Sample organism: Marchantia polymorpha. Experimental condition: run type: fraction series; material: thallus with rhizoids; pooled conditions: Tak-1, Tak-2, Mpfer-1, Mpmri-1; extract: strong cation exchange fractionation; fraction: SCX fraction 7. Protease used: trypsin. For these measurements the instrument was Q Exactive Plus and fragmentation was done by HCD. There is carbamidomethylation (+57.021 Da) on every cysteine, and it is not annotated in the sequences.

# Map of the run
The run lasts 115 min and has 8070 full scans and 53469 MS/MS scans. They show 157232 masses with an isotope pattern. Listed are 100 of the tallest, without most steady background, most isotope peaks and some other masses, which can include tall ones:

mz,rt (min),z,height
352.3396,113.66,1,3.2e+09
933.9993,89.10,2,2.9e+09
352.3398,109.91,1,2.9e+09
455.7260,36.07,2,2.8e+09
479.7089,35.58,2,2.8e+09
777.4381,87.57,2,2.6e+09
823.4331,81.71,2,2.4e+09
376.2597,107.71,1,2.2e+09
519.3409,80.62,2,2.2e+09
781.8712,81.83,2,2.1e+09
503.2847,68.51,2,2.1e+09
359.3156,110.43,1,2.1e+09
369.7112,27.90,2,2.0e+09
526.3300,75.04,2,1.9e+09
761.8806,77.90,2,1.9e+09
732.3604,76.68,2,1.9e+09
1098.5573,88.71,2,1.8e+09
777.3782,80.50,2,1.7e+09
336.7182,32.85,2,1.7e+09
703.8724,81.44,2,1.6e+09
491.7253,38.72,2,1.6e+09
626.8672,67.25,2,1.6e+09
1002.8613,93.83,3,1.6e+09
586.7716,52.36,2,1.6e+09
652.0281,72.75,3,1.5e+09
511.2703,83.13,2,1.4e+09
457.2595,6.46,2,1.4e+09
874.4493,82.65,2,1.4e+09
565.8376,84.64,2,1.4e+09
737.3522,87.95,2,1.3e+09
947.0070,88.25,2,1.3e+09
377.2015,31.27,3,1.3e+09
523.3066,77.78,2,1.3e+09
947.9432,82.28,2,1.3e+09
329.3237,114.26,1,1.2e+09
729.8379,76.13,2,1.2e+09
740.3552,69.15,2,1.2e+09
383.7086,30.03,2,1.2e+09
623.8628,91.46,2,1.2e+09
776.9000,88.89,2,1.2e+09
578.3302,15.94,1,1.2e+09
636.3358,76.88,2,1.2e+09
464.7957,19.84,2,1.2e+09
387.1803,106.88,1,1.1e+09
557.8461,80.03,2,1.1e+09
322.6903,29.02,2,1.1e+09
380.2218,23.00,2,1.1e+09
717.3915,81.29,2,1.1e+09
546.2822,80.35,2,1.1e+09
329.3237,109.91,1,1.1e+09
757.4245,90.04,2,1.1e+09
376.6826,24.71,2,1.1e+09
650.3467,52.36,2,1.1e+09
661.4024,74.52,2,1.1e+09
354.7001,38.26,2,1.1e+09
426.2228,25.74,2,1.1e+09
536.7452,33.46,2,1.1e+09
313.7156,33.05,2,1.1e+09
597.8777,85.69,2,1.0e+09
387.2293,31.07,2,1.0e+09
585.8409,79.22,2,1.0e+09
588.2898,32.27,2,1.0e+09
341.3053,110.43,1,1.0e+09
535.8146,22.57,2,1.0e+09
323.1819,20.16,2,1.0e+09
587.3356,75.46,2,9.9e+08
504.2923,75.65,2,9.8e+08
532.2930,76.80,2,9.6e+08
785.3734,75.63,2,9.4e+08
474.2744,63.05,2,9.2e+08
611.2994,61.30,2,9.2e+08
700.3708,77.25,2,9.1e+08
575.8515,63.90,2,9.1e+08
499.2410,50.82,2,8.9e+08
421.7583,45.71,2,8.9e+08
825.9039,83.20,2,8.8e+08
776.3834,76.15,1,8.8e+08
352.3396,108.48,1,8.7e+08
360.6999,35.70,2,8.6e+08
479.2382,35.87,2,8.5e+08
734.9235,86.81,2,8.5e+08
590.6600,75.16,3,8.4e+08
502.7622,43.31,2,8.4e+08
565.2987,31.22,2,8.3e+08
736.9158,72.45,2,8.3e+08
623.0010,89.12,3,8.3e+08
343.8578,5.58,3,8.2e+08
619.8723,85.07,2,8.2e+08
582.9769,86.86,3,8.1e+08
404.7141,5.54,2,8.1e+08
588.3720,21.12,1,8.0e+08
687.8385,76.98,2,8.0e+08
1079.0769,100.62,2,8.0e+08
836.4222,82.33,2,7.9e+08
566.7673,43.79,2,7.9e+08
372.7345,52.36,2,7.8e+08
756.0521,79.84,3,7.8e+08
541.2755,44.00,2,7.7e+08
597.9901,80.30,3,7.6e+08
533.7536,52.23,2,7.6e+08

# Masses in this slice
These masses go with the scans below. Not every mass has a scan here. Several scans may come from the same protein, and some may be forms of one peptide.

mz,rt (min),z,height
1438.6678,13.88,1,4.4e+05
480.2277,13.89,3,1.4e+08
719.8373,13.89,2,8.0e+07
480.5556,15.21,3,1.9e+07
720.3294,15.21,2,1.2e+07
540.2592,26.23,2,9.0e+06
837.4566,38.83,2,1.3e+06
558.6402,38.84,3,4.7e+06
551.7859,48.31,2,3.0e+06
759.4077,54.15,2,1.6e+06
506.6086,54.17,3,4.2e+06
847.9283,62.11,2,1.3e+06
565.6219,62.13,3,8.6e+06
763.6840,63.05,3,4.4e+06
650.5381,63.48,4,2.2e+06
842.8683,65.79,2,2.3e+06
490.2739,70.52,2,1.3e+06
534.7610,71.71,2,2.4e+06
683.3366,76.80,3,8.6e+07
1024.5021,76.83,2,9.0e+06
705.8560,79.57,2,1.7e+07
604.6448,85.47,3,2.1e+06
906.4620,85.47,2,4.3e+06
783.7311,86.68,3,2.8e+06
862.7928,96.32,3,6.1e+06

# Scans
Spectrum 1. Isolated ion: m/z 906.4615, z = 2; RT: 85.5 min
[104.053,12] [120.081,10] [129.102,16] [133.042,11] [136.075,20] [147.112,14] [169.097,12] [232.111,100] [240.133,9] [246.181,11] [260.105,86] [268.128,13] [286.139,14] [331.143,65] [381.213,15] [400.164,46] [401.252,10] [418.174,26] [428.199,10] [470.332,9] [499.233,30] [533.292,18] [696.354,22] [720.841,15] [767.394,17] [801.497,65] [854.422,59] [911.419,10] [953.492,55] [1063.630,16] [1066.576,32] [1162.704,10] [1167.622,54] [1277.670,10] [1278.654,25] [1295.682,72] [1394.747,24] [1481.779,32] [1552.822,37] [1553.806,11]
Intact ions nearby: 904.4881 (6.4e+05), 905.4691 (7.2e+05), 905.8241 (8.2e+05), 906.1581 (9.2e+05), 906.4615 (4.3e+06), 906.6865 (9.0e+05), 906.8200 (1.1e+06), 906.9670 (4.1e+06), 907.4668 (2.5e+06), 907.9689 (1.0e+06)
Potential peptides: {"CVASVQTLVSAYSAEVK": "99%"}
Assignments: y1-H2O 129.102, a1 133.042, imm. Y 136.075, y1 147.112, a2 232.111, y2 246.181, b2 260.105, b3 331.143, b4-H2O 400.164, b4 418.174, b5-H2O 499.233, y5 533.292, y6 696.354, y7 767.394, y8 854.422, y9 953.492, y10 1066.576, y11 1167.622, y12-H2O 1277.670, y12-NH3 1278.654, y12 1295.682, y13 1394.747, y14 1481.779, y15 1552.822

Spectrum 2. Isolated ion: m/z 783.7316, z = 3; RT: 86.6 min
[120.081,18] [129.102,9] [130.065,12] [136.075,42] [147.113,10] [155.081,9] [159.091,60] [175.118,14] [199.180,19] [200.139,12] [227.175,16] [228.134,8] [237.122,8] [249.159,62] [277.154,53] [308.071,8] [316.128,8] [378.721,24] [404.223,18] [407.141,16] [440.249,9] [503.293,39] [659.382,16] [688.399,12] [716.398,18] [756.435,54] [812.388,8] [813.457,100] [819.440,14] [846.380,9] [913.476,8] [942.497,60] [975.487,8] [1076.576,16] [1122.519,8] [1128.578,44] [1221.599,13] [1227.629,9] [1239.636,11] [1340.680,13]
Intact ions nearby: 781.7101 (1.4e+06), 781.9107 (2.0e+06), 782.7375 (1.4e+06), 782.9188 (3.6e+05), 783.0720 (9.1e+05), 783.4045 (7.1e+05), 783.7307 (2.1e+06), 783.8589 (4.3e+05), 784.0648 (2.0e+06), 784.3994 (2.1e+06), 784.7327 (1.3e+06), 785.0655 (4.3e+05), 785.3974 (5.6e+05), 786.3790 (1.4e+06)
Potential peptides: {"YIVSGPVVCM(ox)VWEGPGVVASAR": "99%"}
Assignments: imm. Y 136.075, internal-GP 155.081, imm. W 159.091, y1 175.118, a2 249.159, b2 277.154, internal-CM(ox) 308.071, internal-WE 316.128, y8^2+ 378.721, y4 404.223, internal-VCM(ox) 407.141, y5 503.293, y7 659.382, a7 688.399, b7 716.398, y8 756.435, y9 813.457, y10 942.497, b9 975.487, b10 1122.519, y11 1128.578, b11 1221.599

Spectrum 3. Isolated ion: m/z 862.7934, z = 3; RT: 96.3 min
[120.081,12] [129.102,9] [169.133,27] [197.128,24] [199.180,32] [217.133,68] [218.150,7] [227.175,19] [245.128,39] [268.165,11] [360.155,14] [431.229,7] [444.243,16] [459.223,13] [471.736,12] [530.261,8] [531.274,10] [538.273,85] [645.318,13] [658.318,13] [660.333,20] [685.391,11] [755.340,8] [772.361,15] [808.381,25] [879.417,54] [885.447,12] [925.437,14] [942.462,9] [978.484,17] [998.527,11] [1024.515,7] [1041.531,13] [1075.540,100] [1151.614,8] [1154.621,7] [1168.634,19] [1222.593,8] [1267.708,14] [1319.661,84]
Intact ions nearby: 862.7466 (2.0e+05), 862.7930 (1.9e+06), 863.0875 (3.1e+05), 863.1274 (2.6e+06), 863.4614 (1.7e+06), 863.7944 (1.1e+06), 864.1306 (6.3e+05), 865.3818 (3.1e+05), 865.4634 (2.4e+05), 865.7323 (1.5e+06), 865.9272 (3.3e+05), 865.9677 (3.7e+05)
Potential peptides: {"ILPDFVAQNLGVPFPVAYNSPEAK": "99%"}
Assignments: imm. F 120.081, y1-H2O 129.102, internal-VP-CO 169.133, internal-VP 197.128, a2 199.180, internal-PF-CO 217.133, y2 218.150, b2 227.175, internal-PF 245.128, internal-PVA 268.165, internal-PDF 360.155, internal-PVAY 431.229, y4 444.243, internal-PDFV 459.223, internal-PDFVA 530.261, y5 531.274, y10^2+ 538.273, y6 645.318, internal-PDFVAQ 658.318, y12^2+ 660.333, b6 685.391, y7 808.381, y8 879.417, y9 978.484, b9 998.527, y10 1075.540, b11-NH3 1151.614, b11 1168.634, b12 1267.708, y12 1319.661

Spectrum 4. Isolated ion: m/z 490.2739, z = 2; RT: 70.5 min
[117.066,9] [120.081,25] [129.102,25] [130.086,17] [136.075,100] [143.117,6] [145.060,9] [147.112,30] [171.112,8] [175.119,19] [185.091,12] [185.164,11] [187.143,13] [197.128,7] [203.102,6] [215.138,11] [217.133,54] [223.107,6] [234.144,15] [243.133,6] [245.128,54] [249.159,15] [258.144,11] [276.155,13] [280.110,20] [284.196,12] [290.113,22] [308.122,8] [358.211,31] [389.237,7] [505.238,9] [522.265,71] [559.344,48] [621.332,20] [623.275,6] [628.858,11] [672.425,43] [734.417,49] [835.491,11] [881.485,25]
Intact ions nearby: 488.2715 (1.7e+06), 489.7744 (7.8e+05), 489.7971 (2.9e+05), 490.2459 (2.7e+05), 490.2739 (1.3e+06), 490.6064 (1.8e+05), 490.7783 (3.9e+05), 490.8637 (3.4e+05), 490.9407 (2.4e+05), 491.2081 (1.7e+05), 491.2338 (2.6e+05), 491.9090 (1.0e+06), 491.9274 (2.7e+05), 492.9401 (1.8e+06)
Potential peptides: {"GSYLGLIEK": "90%"}
Assignments: a2 117.066, y1-H2O 129.102, y1-NH3 130.086, imm. Y 136.075, b2 145.060, y1 147.112, y2-H2O 258.144, y2 276.155, internal-LGL 284.196, b3-H2O 290.113, b3 308.122, y3 389.237, y5 559.344, y6 672.425, y7 835.491

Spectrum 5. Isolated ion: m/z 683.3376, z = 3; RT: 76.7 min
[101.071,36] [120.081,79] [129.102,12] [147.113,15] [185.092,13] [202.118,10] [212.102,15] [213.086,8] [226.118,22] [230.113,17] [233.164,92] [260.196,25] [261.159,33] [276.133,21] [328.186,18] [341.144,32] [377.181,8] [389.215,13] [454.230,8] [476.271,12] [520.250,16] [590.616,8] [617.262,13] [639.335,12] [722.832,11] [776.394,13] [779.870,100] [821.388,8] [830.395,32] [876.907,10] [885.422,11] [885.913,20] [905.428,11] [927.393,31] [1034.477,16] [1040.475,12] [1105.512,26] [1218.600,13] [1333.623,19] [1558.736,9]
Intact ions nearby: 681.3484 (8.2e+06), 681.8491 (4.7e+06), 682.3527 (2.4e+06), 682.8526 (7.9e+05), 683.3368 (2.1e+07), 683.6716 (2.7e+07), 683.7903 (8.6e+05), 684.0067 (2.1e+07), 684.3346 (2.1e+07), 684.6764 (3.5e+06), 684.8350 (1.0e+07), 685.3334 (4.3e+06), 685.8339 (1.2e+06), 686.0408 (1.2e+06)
Potential peptides: {"LFQTPQDLAEEHYSELK": "99%"}
Assignments: imm. Q 101.071, imm. F 120.081, y1-H2O 129.102, y1 147.113, internal-QT-CO 202.118, internal-QT-H2O 212.102, internal-PQ 226.118, internal-QT 230.113, a2 233.164, y2 260.196, b2 261.159, internal-FQ 276.133, internal-PQD 341.144, internal-FQT 377.181, b3 389.215, internal-PQDL 454.230, y4 476.271, y5 639.335, y12-NH3^2+ 722.832, y6 776.394, y13^2+ 779.870, b14-H2O^2+ 821.388, b7 830.395, y15-H2O^2+ 885.422, y7 905.428, y8 1034.477, y9 1105.512, y10 1218.600, y11 1333.623, y13 1558.736

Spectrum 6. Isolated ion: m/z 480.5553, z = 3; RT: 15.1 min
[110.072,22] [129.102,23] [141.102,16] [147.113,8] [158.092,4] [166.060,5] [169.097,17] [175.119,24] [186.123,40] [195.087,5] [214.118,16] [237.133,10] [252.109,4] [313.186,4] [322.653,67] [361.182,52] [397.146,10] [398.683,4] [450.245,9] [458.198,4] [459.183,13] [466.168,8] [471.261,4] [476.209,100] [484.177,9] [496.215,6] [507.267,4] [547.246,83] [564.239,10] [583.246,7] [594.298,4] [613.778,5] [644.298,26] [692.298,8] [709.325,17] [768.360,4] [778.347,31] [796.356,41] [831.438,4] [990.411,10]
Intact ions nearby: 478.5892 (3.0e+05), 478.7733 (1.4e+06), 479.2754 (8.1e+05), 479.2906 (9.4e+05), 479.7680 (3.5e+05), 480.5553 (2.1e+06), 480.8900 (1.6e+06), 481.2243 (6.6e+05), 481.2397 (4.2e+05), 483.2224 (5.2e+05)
Potential peptides: {"NVVHGSDSPAN(deam)GER": "99%"}
Assignments: imm. H 110.072, internal-PA-CO 141.102, y1-NH3 158.092, internal-PA 169.097, y1 175.119, a2 186.123, internal-HG 195.087, b2 214.118, internal-VH 237.133, b3 313.186, y6^2+ 322.653, y3 361.182, internal-HGSD 397.146, b8^2+ 398.683, b4 450.245, y4-H2O 458.198, y4-NH3 459.183, y4 476.209, b5 507.267, y5 547.246, y11^2+ 564.239, b6 594.298, y12^2+ 613.778, y6 644.298, b7-NH3 692.298, b7 709.325, a8 768.360, b8-H2O 778.347, b8 796.356, y10 990.411

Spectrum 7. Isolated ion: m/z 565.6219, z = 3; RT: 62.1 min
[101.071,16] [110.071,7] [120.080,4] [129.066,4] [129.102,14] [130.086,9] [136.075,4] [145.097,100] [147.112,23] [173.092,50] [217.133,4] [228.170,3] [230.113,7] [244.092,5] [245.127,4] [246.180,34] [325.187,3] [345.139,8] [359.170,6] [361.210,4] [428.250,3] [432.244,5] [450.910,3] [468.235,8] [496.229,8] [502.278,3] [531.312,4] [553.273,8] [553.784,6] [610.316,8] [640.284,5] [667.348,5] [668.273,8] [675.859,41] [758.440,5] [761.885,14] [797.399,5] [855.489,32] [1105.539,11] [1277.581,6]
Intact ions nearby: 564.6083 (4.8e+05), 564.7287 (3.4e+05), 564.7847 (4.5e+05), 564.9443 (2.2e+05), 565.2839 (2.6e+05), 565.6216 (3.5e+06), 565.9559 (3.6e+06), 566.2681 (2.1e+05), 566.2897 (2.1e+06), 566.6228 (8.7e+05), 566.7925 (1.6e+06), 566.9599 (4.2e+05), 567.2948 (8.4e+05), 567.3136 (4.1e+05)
Potential peptides: {"TAGDPFNHPGAVVADVK": "99%"}
Assignments: internal-AG-CO 101.071, imm. H 110.071, imm. F 120.080, internal-AG 129.066, y1-H2O 129.102, y1-NH3 130.086, a2 145.097, y1 147.112, b2 173.092, internal-PF-CO 217.133, y2-H2O 228.170, b3 230.113, internal-AGD 244.092, internal-PF 245.127, y2 246.180, internal-PGAV 325.187, b4 345.139, internal-PFN 359.170, y3 361.210, y9^2+ 428.250, y4 432.244, internal-PFNH 496.229, y5 531.312, y13-NH3^2+ 667.348, y13^2+ 675.859, y8 758.440, y15^2+ 761.885, y16^2+ 797.399, y9 855.489

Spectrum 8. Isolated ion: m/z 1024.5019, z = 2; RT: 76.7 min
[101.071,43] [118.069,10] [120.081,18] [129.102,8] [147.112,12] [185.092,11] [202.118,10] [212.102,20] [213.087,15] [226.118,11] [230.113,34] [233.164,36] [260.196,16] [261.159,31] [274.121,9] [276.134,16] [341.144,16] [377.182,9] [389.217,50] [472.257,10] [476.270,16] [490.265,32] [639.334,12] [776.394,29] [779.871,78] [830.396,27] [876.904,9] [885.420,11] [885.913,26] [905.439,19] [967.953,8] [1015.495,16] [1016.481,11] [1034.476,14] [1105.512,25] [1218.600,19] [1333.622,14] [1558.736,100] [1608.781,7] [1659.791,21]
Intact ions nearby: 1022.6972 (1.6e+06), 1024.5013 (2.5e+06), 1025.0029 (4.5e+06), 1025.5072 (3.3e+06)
Same neutral mass as scan 5, at another charge and at about the same time. Recurring here: that scan's y6, y7, y8, y9, y10, y11, y13 and y13^2+.
Potential peptides: {"LFQTPQDLAEEHYSELK": "99%"}
Assignments: imm. Q 101.071, imm. F 120.081, y1-H2O 129.102, y1 147.112, internal-QT-CO 202.118, internal-QT-H2O 212.102, internal-PQ 226.118, internal-QT 230.113, a2 233.164, y2 260.196, b2 261.159, internal-FQ 276.134, internal-PQD 341.144, internal-FQT 377.182, b3 389.217, b4-H2O 472.257, y4 476.270, b4 490.265, y5 639.334, y6 776.394, y13^2+ 779.871, b7 830.396, y15-H2O^2+ 885.420, y7 905.439, y16^2+ 967.953, parent-H2O^2+ 1015.495, y8 1034.476, y9 1105.512, y10 1218.600, y11 1333.622, y13 1558.736

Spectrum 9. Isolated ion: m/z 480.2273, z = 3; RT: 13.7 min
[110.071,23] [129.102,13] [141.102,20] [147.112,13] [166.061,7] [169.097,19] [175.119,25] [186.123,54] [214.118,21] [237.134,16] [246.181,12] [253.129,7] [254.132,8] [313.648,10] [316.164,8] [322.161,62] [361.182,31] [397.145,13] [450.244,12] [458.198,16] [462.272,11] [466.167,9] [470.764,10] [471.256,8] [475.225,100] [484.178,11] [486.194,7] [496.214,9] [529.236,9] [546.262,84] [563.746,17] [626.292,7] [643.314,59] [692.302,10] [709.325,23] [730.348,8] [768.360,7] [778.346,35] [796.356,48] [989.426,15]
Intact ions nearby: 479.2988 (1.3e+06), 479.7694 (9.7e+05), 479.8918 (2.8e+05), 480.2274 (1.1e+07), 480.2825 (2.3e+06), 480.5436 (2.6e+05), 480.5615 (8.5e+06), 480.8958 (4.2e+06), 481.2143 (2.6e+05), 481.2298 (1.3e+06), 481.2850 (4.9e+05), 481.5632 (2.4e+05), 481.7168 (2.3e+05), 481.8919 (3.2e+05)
Against scan 6, the neutral mass is about 0.98 Da lighter. Shared peaks include scan 6's b2, b4, b7, b8, y1 and y3. Moved by the same mass, divided by the ion's charge: that scan's y4 to 475.225, y5 to 546.262, y6 to 643.314, y6^2+ to 322.161, y10 to 989.426.
Potential peptides: {"NVVHGSDSPANGER": "99%"}
Assignments: imm. H 110.071, internal-PA-CO 141.102, internal-PA 169.097, y1 175.119, a2 186.123, b2 214.118, internal-VH 237.134, y6-NH3^2+ 313.648, y6^2+ 322.161, y3 361.182, internal-HGSD 397.145, b4 450.244, y4-NH3 458.198, y4 475.225, y5-NH3 529.236, y5 546.262, y11^2+ 563.746, y6-NH3 626.292, y6 643.314, b7-NH3 692.302, b7 709.325, y7 730.348, a8 768.360, b8-H2O 778.346, b8 796.356, y10 989.426

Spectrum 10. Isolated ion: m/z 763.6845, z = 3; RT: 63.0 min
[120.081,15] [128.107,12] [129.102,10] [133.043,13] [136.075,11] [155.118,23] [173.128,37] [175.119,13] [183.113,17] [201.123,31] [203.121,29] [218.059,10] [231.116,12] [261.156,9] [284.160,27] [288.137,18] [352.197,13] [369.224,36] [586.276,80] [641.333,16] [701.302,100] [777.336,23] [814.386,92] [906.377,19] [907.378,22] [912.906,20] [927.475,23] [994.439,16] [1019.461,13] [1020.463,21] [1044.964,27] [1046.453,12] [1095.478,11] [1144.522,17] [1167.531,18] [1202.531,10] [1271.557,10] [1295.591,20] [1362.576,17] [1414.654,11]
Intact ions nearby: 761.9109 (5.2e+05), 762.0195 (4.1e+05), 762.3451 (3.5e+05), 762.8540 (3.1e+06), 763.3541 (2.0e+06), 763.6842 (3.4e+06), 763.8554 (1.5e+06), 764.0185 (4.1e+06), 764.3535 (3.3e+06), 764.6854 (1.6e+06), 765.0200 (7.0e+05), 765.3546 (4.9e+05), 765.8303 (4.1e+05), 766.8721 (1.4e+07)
Potential peptides: {"VTTYGESHGGGVGCIIDGCPPR": "99%"}
Assignments: imm. C(cam) 133.043, imm. Y 136.075, a2 173.128, y1 175.119, b2-H2O 183.113, b2 201.123, internal-GC 218.059, b3-H2O 284.160, y3-NH3 352.197, y3 369.224, y5 586.276, y6 701.302, y7 814.386, y18^2+ 912.906, y8 927.475, y19^2+ 994.439, y20^2+ 1044.964, b11 1046.453, y21^2+ 1095.478, y10 1144.522, b13 1202.531, b14 1362.576, y14 1414.654
Likely also present: VMGAFLEGGSADENK (2+), giving b2 231.116, y2 261.156, b3 288.137, y8 777.336, y9 906.377, y10 1019.461

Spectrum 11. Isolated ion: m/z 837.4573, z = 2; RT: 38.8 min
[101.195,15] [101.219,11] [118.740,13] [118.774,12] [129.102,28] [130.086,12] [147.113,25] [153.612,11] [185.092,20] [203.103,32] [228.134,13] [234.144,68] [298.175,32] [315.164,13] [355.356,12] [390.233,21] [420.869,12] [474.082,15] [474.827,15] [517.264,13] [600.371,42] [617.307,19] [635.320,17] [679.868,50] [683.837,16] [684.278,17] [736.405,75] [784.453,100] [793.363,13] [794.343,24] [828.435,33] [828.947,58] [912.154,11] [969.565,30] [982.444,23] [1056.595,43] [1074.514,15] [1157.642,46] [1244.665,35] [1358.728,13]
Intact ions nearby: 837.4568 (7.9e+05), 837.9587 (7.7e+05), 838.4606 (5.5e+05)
Potential peptides: {"TTLNSTSGKPSPLGVSK": "99%"}
Assignments: y1-H2O 129.102, y1-NH3 130.086, y1 147.113, b2-H2O 185.092, b2 203.103, internal-LN 228.134, y2 234.144, b3-H2O 298.175, internal-LNS 315.164, y4 390.233, b5 517.264, y6 600.371, y14^2+ 679.868, y15^2+ 736.405, y8 784.453, parent-NH3^2+ 828.947, y10 969.565, y11 1056.595, y12 1157.642, y13 1244.665, y14 1358.728

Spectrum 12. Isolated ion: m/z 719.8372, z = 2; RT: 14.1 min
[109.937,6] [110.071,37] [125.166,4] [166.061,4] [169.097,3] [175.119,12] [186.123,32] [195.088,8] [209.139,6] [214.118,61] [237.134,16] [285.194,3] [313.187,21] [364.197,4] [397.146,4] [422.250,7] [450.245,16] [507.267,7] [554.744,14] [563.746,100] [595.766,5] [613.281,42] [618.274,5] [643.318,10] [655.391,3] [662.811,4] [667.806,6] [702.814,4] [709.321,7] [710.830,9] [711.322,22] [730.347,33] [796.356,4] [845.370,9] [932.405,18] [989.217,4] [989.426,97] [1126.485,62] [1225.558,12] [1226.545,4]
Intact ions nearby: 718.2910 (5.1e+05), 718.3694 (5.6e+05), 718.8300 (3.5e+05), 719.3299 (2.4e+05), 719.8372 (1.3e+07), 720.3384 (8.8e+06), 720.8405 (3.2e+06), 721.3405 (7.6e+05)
Same neutral mass as scan 9, at another charge and at about the same time. Recurring here: scan 9's b4, b7, b8, y1, y6, y7, y10 and y11^2+.
Potential peptides: {"NVVHGSDSPANGER": "99%"}
Assignments: imm. H 110.071, internal-PA 169.097, y1 175.119, a2 186.123, internal-HG 195.088, internal-VH-CO 209.139, b2 214.118, internal-VH 237.134, a3 285.194, b3 313.187, internal-HGSD 397.146, a4 422.250, b4 450.245, b5 507.267, y11-H2O^2+ 554.744, y11^2+ 563.746, y12^2+ 613.281, y6 643.318, y13^2+ 662.811, b7 709.321, parent-H2O^2+ 710.830, parent-NH3^2+ 711.322, y7 730.347, b8 796.356, y8 845.370, y9 932.405, y10 989.426, y11 1126.485, y12 1225.558

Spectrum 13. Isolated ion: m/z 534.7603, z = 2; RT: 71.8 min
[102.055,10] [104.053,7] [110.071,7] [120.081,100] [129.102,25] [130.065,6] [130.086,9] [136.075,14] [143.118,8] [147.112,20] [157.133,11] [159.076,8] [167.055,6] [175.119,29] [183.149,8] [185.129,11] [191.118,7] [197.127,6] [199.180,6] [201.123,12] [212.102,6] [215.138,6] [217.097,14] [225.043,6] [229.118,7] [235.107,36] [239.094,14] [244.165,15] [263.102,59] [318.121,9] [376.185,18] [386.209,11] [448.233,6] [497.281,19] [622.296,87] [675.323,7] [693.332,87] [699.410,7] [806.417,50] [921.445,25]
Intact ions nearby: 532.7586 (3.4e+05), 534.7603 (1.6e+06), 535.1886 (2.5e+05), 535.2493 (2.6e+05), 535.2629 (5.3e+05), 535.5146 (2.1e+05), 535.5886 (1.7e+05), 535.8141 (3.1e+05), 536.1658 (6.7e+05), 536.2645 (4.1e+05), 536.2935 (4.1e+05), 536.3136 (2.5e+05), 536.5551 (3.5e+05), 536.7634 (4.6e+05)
Potential peptides: {"FDLASSLCR": "99%"}
Assignments: imm. F 120.081, internal-LA-CO 157.133, internal-AS 159.076, y1 175.119, internal-LA 185.129, internal-SL 201.123, internal-DL 229.118, a2 235.107, b2 263.102, y2-NH3 318.121, b3 376.185, y3 448.233, y5 622.296, y6-H2O 675.323, y6 693.332, y7 806.417, y8 921.445

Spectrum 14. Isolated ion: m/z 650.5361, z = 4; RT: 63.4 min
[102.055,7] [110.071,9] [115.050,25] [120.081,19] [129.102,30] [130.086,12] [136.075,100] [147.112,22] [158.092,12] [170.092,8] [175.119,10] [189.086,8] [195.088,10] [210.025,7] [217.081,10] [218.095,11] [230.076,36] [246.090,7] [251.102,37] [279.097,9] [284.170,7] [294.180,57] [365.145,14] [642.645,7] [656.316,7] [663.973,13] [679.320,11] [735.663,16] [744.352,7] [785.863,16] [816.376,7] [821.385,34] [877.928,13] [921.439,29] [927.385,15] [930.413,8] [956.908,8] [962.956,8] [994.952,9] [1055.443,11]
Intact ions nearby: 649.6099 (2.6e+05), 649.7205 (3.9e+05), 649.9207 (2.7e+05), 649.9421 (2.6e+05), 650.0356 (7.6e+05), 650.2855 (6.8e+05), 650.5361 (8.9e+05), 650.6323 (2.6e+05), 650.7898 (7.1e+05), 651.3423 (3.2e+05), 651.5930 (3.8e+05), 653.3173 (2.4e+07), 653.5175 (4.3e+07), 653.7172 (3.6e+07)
Potential peptides: {"GGDYSEM(ox)SLAYRPSHADATYDFK with an M+2 precursor": "99%"}
Assignments: imm. E 102.055, imm. H 110.071, b2 115.050, imm. F 120.081, y1-H2O 129.102, y1-NH3 130.086, imm. Y 136.075, y1 147.112, internal-SE-CO 189.086, internal-SE 217.081, b3 230.076, internal-YS 251.102, internal-DY 279.097, y2 294.180, y19^3+ 735.663, y6 744.352, y13^2+ 785.863, y14^2+ 821.385, y15^2+ 877.928, y16^2+ 921.439, b17^2+ 927.385, y8 930.413, y17-CH4SO^2+ 962.956, y17^2+ 994.952

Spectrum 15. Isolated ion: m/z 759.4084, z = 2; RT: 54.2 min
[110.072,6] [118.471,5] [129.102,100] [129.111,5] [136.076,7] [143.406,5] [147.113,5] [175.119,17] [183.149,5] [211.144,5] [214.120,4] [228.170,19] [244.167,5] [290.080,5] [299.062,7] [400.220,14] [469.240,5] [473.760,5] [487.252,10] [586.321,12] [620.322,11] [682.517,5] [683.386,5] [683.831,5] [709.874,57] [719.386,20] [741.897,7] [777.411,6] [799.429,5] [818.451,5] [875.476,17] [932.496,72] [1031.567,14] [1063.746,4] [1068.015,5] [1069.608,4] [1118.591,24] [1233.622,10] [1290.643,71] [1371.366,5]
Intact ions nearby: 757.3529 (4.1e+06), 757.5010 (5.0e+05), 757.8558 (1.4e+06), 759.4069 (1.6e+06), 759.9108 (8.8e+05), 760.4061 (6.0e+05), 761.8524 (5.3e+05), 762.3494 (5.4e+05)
Potential peptides: {"VKGDSVGGVVTCIAR": "99%"}
Assignments: y1 175.119, b2-NH3 211.144, internal-VGG 214.120, b2 228.170, b4 400.220, b5-H2O 469.240, b5 487.252, b6 586.321, y5 620.322, y14^2+ 709.874, y6 719.386, b9 799.429, y7 818.451, y8 875.476, y9 932.496, y10 1031.567, y11 1118.591, y12 1233.622, y13 1290.643

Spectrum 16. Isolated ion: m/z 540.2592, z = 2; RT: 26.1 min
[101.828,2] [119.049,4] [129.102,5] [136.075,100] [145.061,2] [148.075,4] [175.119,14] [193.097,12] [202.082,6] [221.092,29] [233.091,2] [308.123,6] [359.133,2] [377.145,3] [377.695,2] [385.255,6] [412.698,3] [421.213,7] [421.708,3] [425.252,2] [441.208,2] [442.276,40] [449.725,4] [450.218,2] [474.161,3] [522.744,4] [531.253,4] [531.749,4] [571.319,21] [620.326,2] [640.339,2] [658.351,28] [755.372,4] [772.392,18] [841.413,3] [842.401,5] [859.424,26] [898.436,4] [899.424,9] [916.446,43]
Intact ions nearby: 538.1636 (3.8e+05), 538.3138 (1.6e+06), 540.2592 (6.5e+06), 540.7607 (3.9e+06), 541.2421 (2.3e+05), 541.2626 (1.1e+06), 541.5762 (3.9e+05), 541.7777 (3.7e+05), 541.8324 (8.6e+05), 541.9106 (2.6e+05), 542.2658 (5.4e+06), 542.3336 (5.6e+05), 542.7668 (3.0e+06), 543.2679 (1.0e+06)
Potential peptides: {"YGSNSEGPIR": "99%"}
Assignments: imm. Y 136.075, internal-GS 145.061, y1 175.119, a2 193.097, internal-SN 202.082, b2 221.092, b3 308.123, y7-H2O^2+ 377.695, y3 385.255, y8-H2O^2+ 421.213, y4-NH3 425.252, y4 442.276, y9-H2O^2+ 449.725, y9-NH3^2+ 450.218, parent-H2O^2+ 531.253, parent-NH3^2+ 531.749, y5 571.319, y6-H2O 640.339, y6 658.351, y7-NH3 755.372, y7 772.392, y8-H2O 841.413, y8-NH3 842.401, y8 859.424, y9-H2O 898.436, y9-NH3 899.424, y9 916.446

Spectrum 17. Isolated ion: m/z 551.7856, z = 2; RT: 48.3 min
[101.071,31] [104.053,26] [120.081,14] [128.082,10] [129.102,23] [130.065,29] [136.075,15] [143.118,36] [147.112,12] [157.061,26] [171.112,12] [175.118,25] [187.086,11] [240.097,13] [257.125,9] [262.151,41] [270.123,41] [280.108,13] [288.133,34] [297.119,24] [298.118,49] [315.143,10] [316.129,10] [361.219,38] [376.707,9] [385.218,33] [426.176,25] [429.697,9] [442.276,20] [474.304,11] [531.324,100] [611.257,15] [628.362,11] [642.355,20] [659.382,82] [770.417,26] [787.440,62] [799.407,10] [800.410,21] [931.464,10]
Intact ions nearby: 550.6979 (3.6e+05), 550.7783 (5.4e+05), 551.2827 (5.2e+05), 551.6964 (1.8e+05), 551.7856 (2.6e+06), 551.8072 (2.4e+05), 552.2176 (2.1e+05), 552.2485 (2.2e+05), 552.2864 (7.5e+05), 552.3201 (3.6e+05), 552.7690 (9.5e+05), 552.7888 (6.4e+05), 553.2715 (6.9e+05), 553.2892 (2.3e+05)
Potential peptides: {"EWQQGLVSR": "99%"}
Assignments: imm. Q 101.071, internal-GL-CO 143.118, internal-GL 171.112, y1 175.118, internal-QQ 257.125, y2 262.151, a2 288.133, b2-H2O 298.118, internal-WQ 315.143, b2 316.129, y3 361.219, y7-H2O^2+ 385.218, b3-H2O 426.176, y4 474.304, y5 531.324, b5-H2O 611.257, y6-NH3 642.355, y6 659.382, y7-NH3 770.417, y7 787.440

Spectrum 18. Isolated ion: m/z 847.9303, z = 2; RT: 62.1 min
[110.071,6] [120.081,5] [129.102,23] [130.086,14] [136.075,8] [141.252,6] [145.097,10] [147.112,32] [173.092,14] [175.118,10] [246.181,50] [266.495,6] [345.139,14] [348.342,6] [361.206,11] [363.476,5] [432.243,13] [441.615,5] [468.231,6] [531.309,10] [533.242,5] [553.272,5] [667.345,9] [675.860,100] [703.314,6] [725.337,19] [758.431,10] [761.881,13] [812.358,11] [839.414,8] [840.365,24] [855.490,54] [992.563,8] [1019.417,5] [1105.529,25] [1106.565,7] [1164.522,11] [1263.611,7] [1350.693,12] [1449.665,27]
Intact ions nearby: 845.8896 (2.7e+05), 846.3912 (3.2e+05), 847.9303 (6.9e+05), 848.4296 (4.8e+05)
Same neutral mass as scan 7, at another charge and at about the same time. The peaks in common include that scan's y2, y3, y4, y5, y8, y9, y13^2+ and y15^2+.
Potential peptides: {"TAGDPFNHPGAVVADVK": "99%"}
Assignments: imm. H 110.071, imm. F 120.081, y1-H2O 129.102, y1-NH3 130.086, a2 145.097, y1 147.112, b2 173.092, y2 246.181, b4 345.139, y3 361.206, y4 432.243, y5 531.309, b11^2+ 533.242, y13-NH3^2+ 667.345, y13^2+ 675.860, b7 703.314, b15^2+ 725.337, y8 758.431, y15^2+ 761.881, parent-NH3^2+ 839.414, b8 840.365, y9 855.490, y10 992.563, b12 1164.522, b13 1263.611, y13 1350.693, b15 1449.665

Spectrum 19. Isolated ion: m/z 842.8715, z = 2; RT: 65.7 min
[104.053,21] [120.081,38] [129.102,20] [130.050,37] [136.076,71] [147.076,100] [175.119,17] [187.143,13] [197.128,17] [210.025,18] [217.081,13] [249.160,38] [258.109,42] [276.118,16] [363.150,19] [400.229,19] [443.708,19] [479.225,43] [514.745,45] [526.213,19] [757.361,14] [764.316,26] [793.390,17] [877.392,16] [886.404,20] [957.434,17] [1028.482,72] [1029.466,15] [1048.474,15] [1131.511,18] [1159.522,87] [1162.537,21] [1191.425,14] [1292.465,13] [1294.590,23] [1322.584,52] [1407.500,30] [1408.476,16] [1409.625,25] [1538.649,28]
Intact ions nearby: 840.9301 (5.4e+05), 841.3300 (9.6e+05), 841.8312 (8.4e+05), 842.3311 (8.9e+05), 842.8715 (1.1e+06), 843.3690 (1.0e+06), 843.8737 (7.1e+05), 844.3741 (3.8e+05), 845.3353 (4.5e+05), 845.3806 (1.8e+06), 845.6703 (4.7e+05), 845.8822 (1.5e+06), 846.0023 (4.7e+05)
Potential peptides: {"RAATPMEEAAMYSEQ": "99%"}
Assignments: imm. M 104.053, y1-NH3 130.050, imm. Y 136.076, y1 147.076, internal-SE 217.081, y2-H2O 258.109, y2 276.118, y3 363.150, b4 400.229, b8^2+ 443.708, b9^2+ 479.225, b10^2+ 514.745, y4 526.213, b7 757.361, b8 886.404, b10 1028.482, b11 1159.522, a12 1294.590, b12 1322.584, b13 1409.625, b14 1538.649

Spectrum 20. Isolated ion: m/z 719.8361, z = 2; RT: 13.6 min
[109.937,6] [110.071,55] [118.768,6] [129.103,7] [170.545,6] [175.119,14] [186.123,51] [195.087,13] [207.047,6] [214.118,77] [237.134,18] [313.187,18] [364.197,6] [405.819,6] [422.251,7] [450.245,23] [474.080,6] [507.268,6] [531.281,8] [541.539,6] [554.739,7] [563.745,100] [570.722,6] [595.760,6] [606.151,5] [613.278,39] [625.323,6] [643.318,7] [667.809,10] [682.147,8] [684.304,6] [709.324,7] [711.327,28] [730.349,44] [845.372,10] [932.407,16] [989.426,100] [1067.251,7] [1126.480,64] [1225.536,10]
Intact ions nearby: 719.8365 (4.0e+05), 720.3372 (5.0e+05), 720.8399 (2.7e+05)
Same precursor as scan 12. Recurring here: that scan's y7, y8, y9, y10, y11, y11^2+, y12 and y12^2+.
Potential peptides: {"NVVHGSDSPANGER": "99%"}
Assignments: imm. H 110.071, y1 175.119, a2 186.123, internal-HG 195.087, b2 214.118, internal-VH 237.134, b3 313.187, a4 422.251, b4 450.245, b5 507.268, y11-H2O^2+ 554.739, y11^2+ 563.745, y12^2+ 613.278, y6 643.318, b7 709.324, parent-NH3^2+ 711.327, y7 730.349, y8 845.372, y9 932.407, y10 989.426, y11 1126.480, y12 1225.536

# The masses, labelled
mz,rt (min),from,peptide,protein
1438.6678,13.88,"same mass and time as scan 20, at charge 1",NVVHGSDSPANGER,Nucleoside diphosphate kinase (A0AAF6BEN1)
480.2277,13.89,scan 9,NVVHGSDSPANGER,Nucleoside diphosphate kinase (A0AAF6BEN1)
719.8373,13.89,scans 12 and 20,NVVHGSDSPANGER,Nucleoside diphosphate kinase (A0AAF6BEN1)
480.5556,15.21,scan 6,NVVHGSDSPAN(deam)GER,Nucleoside diphosphate kinase (A0AAF6BEN1)
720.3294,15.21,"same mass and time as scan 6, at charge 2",NVVHGSDSPAN(deam)GER,Nucleoside diphosphate kinase (A0AAF6BEN1)
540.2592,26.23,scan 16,YGSNSEGPIR,isoamylase (A0AAF6AYP2)
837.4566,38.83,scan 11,TTLNSTSGKPSPLGVSK,isoamylase (A0AAF6AYP2)
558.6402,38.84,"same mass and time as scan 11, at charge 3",TTLNSTSGKPSPLGVSK,isoamylase (A0AAF6AYP2)
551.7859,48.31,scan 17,EWQQGLVSR,SGNH hydrolase-type esterase domain-containing protein (A0A176VW76) (or a close relative)
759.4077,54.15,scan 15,VKGDSVGGVVTCIAR,Chorismate synthase (A0A176WSY8)
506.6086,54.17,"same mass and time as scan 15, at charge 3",VKGDSVGGVVTCIAR,Chorismate synthase (A0A176WSY8)
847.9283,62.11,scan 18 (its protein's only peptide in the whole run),TAGDPFNHPGAVVADVK,TRAF-type domain-containing protein (A0A176VLF5) (rests on one peptide)
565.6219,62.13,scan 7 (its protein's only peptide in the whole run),TAGDPFNHPGAVVADVK,TRAF-type domain-containing protein (A0A176VLF5) (rests on one peptide)
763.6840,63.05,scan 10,VTTYGESHGGGVGCIIDGCPPR,Chorismate synthase (A0A176WSY8)
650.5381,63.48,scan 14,GGDYSEM(ox)SLAYRPSHADATYDFK with an M+2 precursor,Chorismate synthase (A0A176WSY8)
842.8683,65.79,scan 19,RAATPMEEAAMYSEQ,Chorismate synthase (A0A176WSY8)
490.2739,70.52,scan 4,GSYLGLIEK,isoamylase (A0AAF6AYP2)
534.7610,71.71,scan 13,FDLASSLCR,isoamylase (A0AAF6AYP2)
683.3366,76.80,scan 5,LFQTPQDLAEEHYSELK,Nucleoside diphosphate kinase (A0AAF6BEN1)
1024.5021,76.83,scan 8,LFQTPQDLAEEHYSELK,Nucleoside diphosphate kinase (A0AAF6BEN1)
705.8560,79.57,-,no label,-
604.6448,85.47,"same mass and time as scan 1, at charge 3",CVASVQTLVSAYSAEVK,SGNH hydrolase-type esterase domain-containing protein (A0A176VW76)
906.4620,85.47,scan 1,CVASVQTLVSAYSAEVK,SGNH hydrolase-type esterase domain-containing protein (A0A176VW76)
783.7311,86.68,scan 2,YIVSGPVVCM(ox)VWEGPGVVASAR,Nucleoside diphosphate kinase (A0AAF6BEN1)
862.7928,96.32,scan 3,ILPDFVAQNLGVPFPVAYNSPEAK,SGNH hydrolase-type esterase domain-containing protein (A0A176VW76)

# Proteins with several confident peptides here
- Scans 1, 3 and 17: 3 peptides of SGNH hydrolase-type esterase domain-containing protein (AXG93_1163s1030, A0A176VW76). These scans cover residues 85-108, 148-156 and 247-263 of its 363 residues. 1 of the peptides could also come from a close relative.
- Scans 2, 5, 6, 8, 9, 12 and 20: 3 peptides of Nucleoside diphosphate kinase (Mp_5g03780, A0AAF6BEN1). These scans cover residues 127-143, 154-175 and 202-215 of its 240 residues.
- Scans 4, 11, 13 and 16: 4 peptides of isoamylase (Mp_3g08480, A0AAF6AYP2). These scans cover residues 115-131, 293-301, 354-363 and 462-470 of its 802 residues.
- Scans 10, 14, 15 and 19: 4 peptides of Chorismate synthase (AXG93_1154s1170, A0A176WSY8). These scans cover residues 73-94, 153-175, 266-280 and 441-455 of its 455 residues.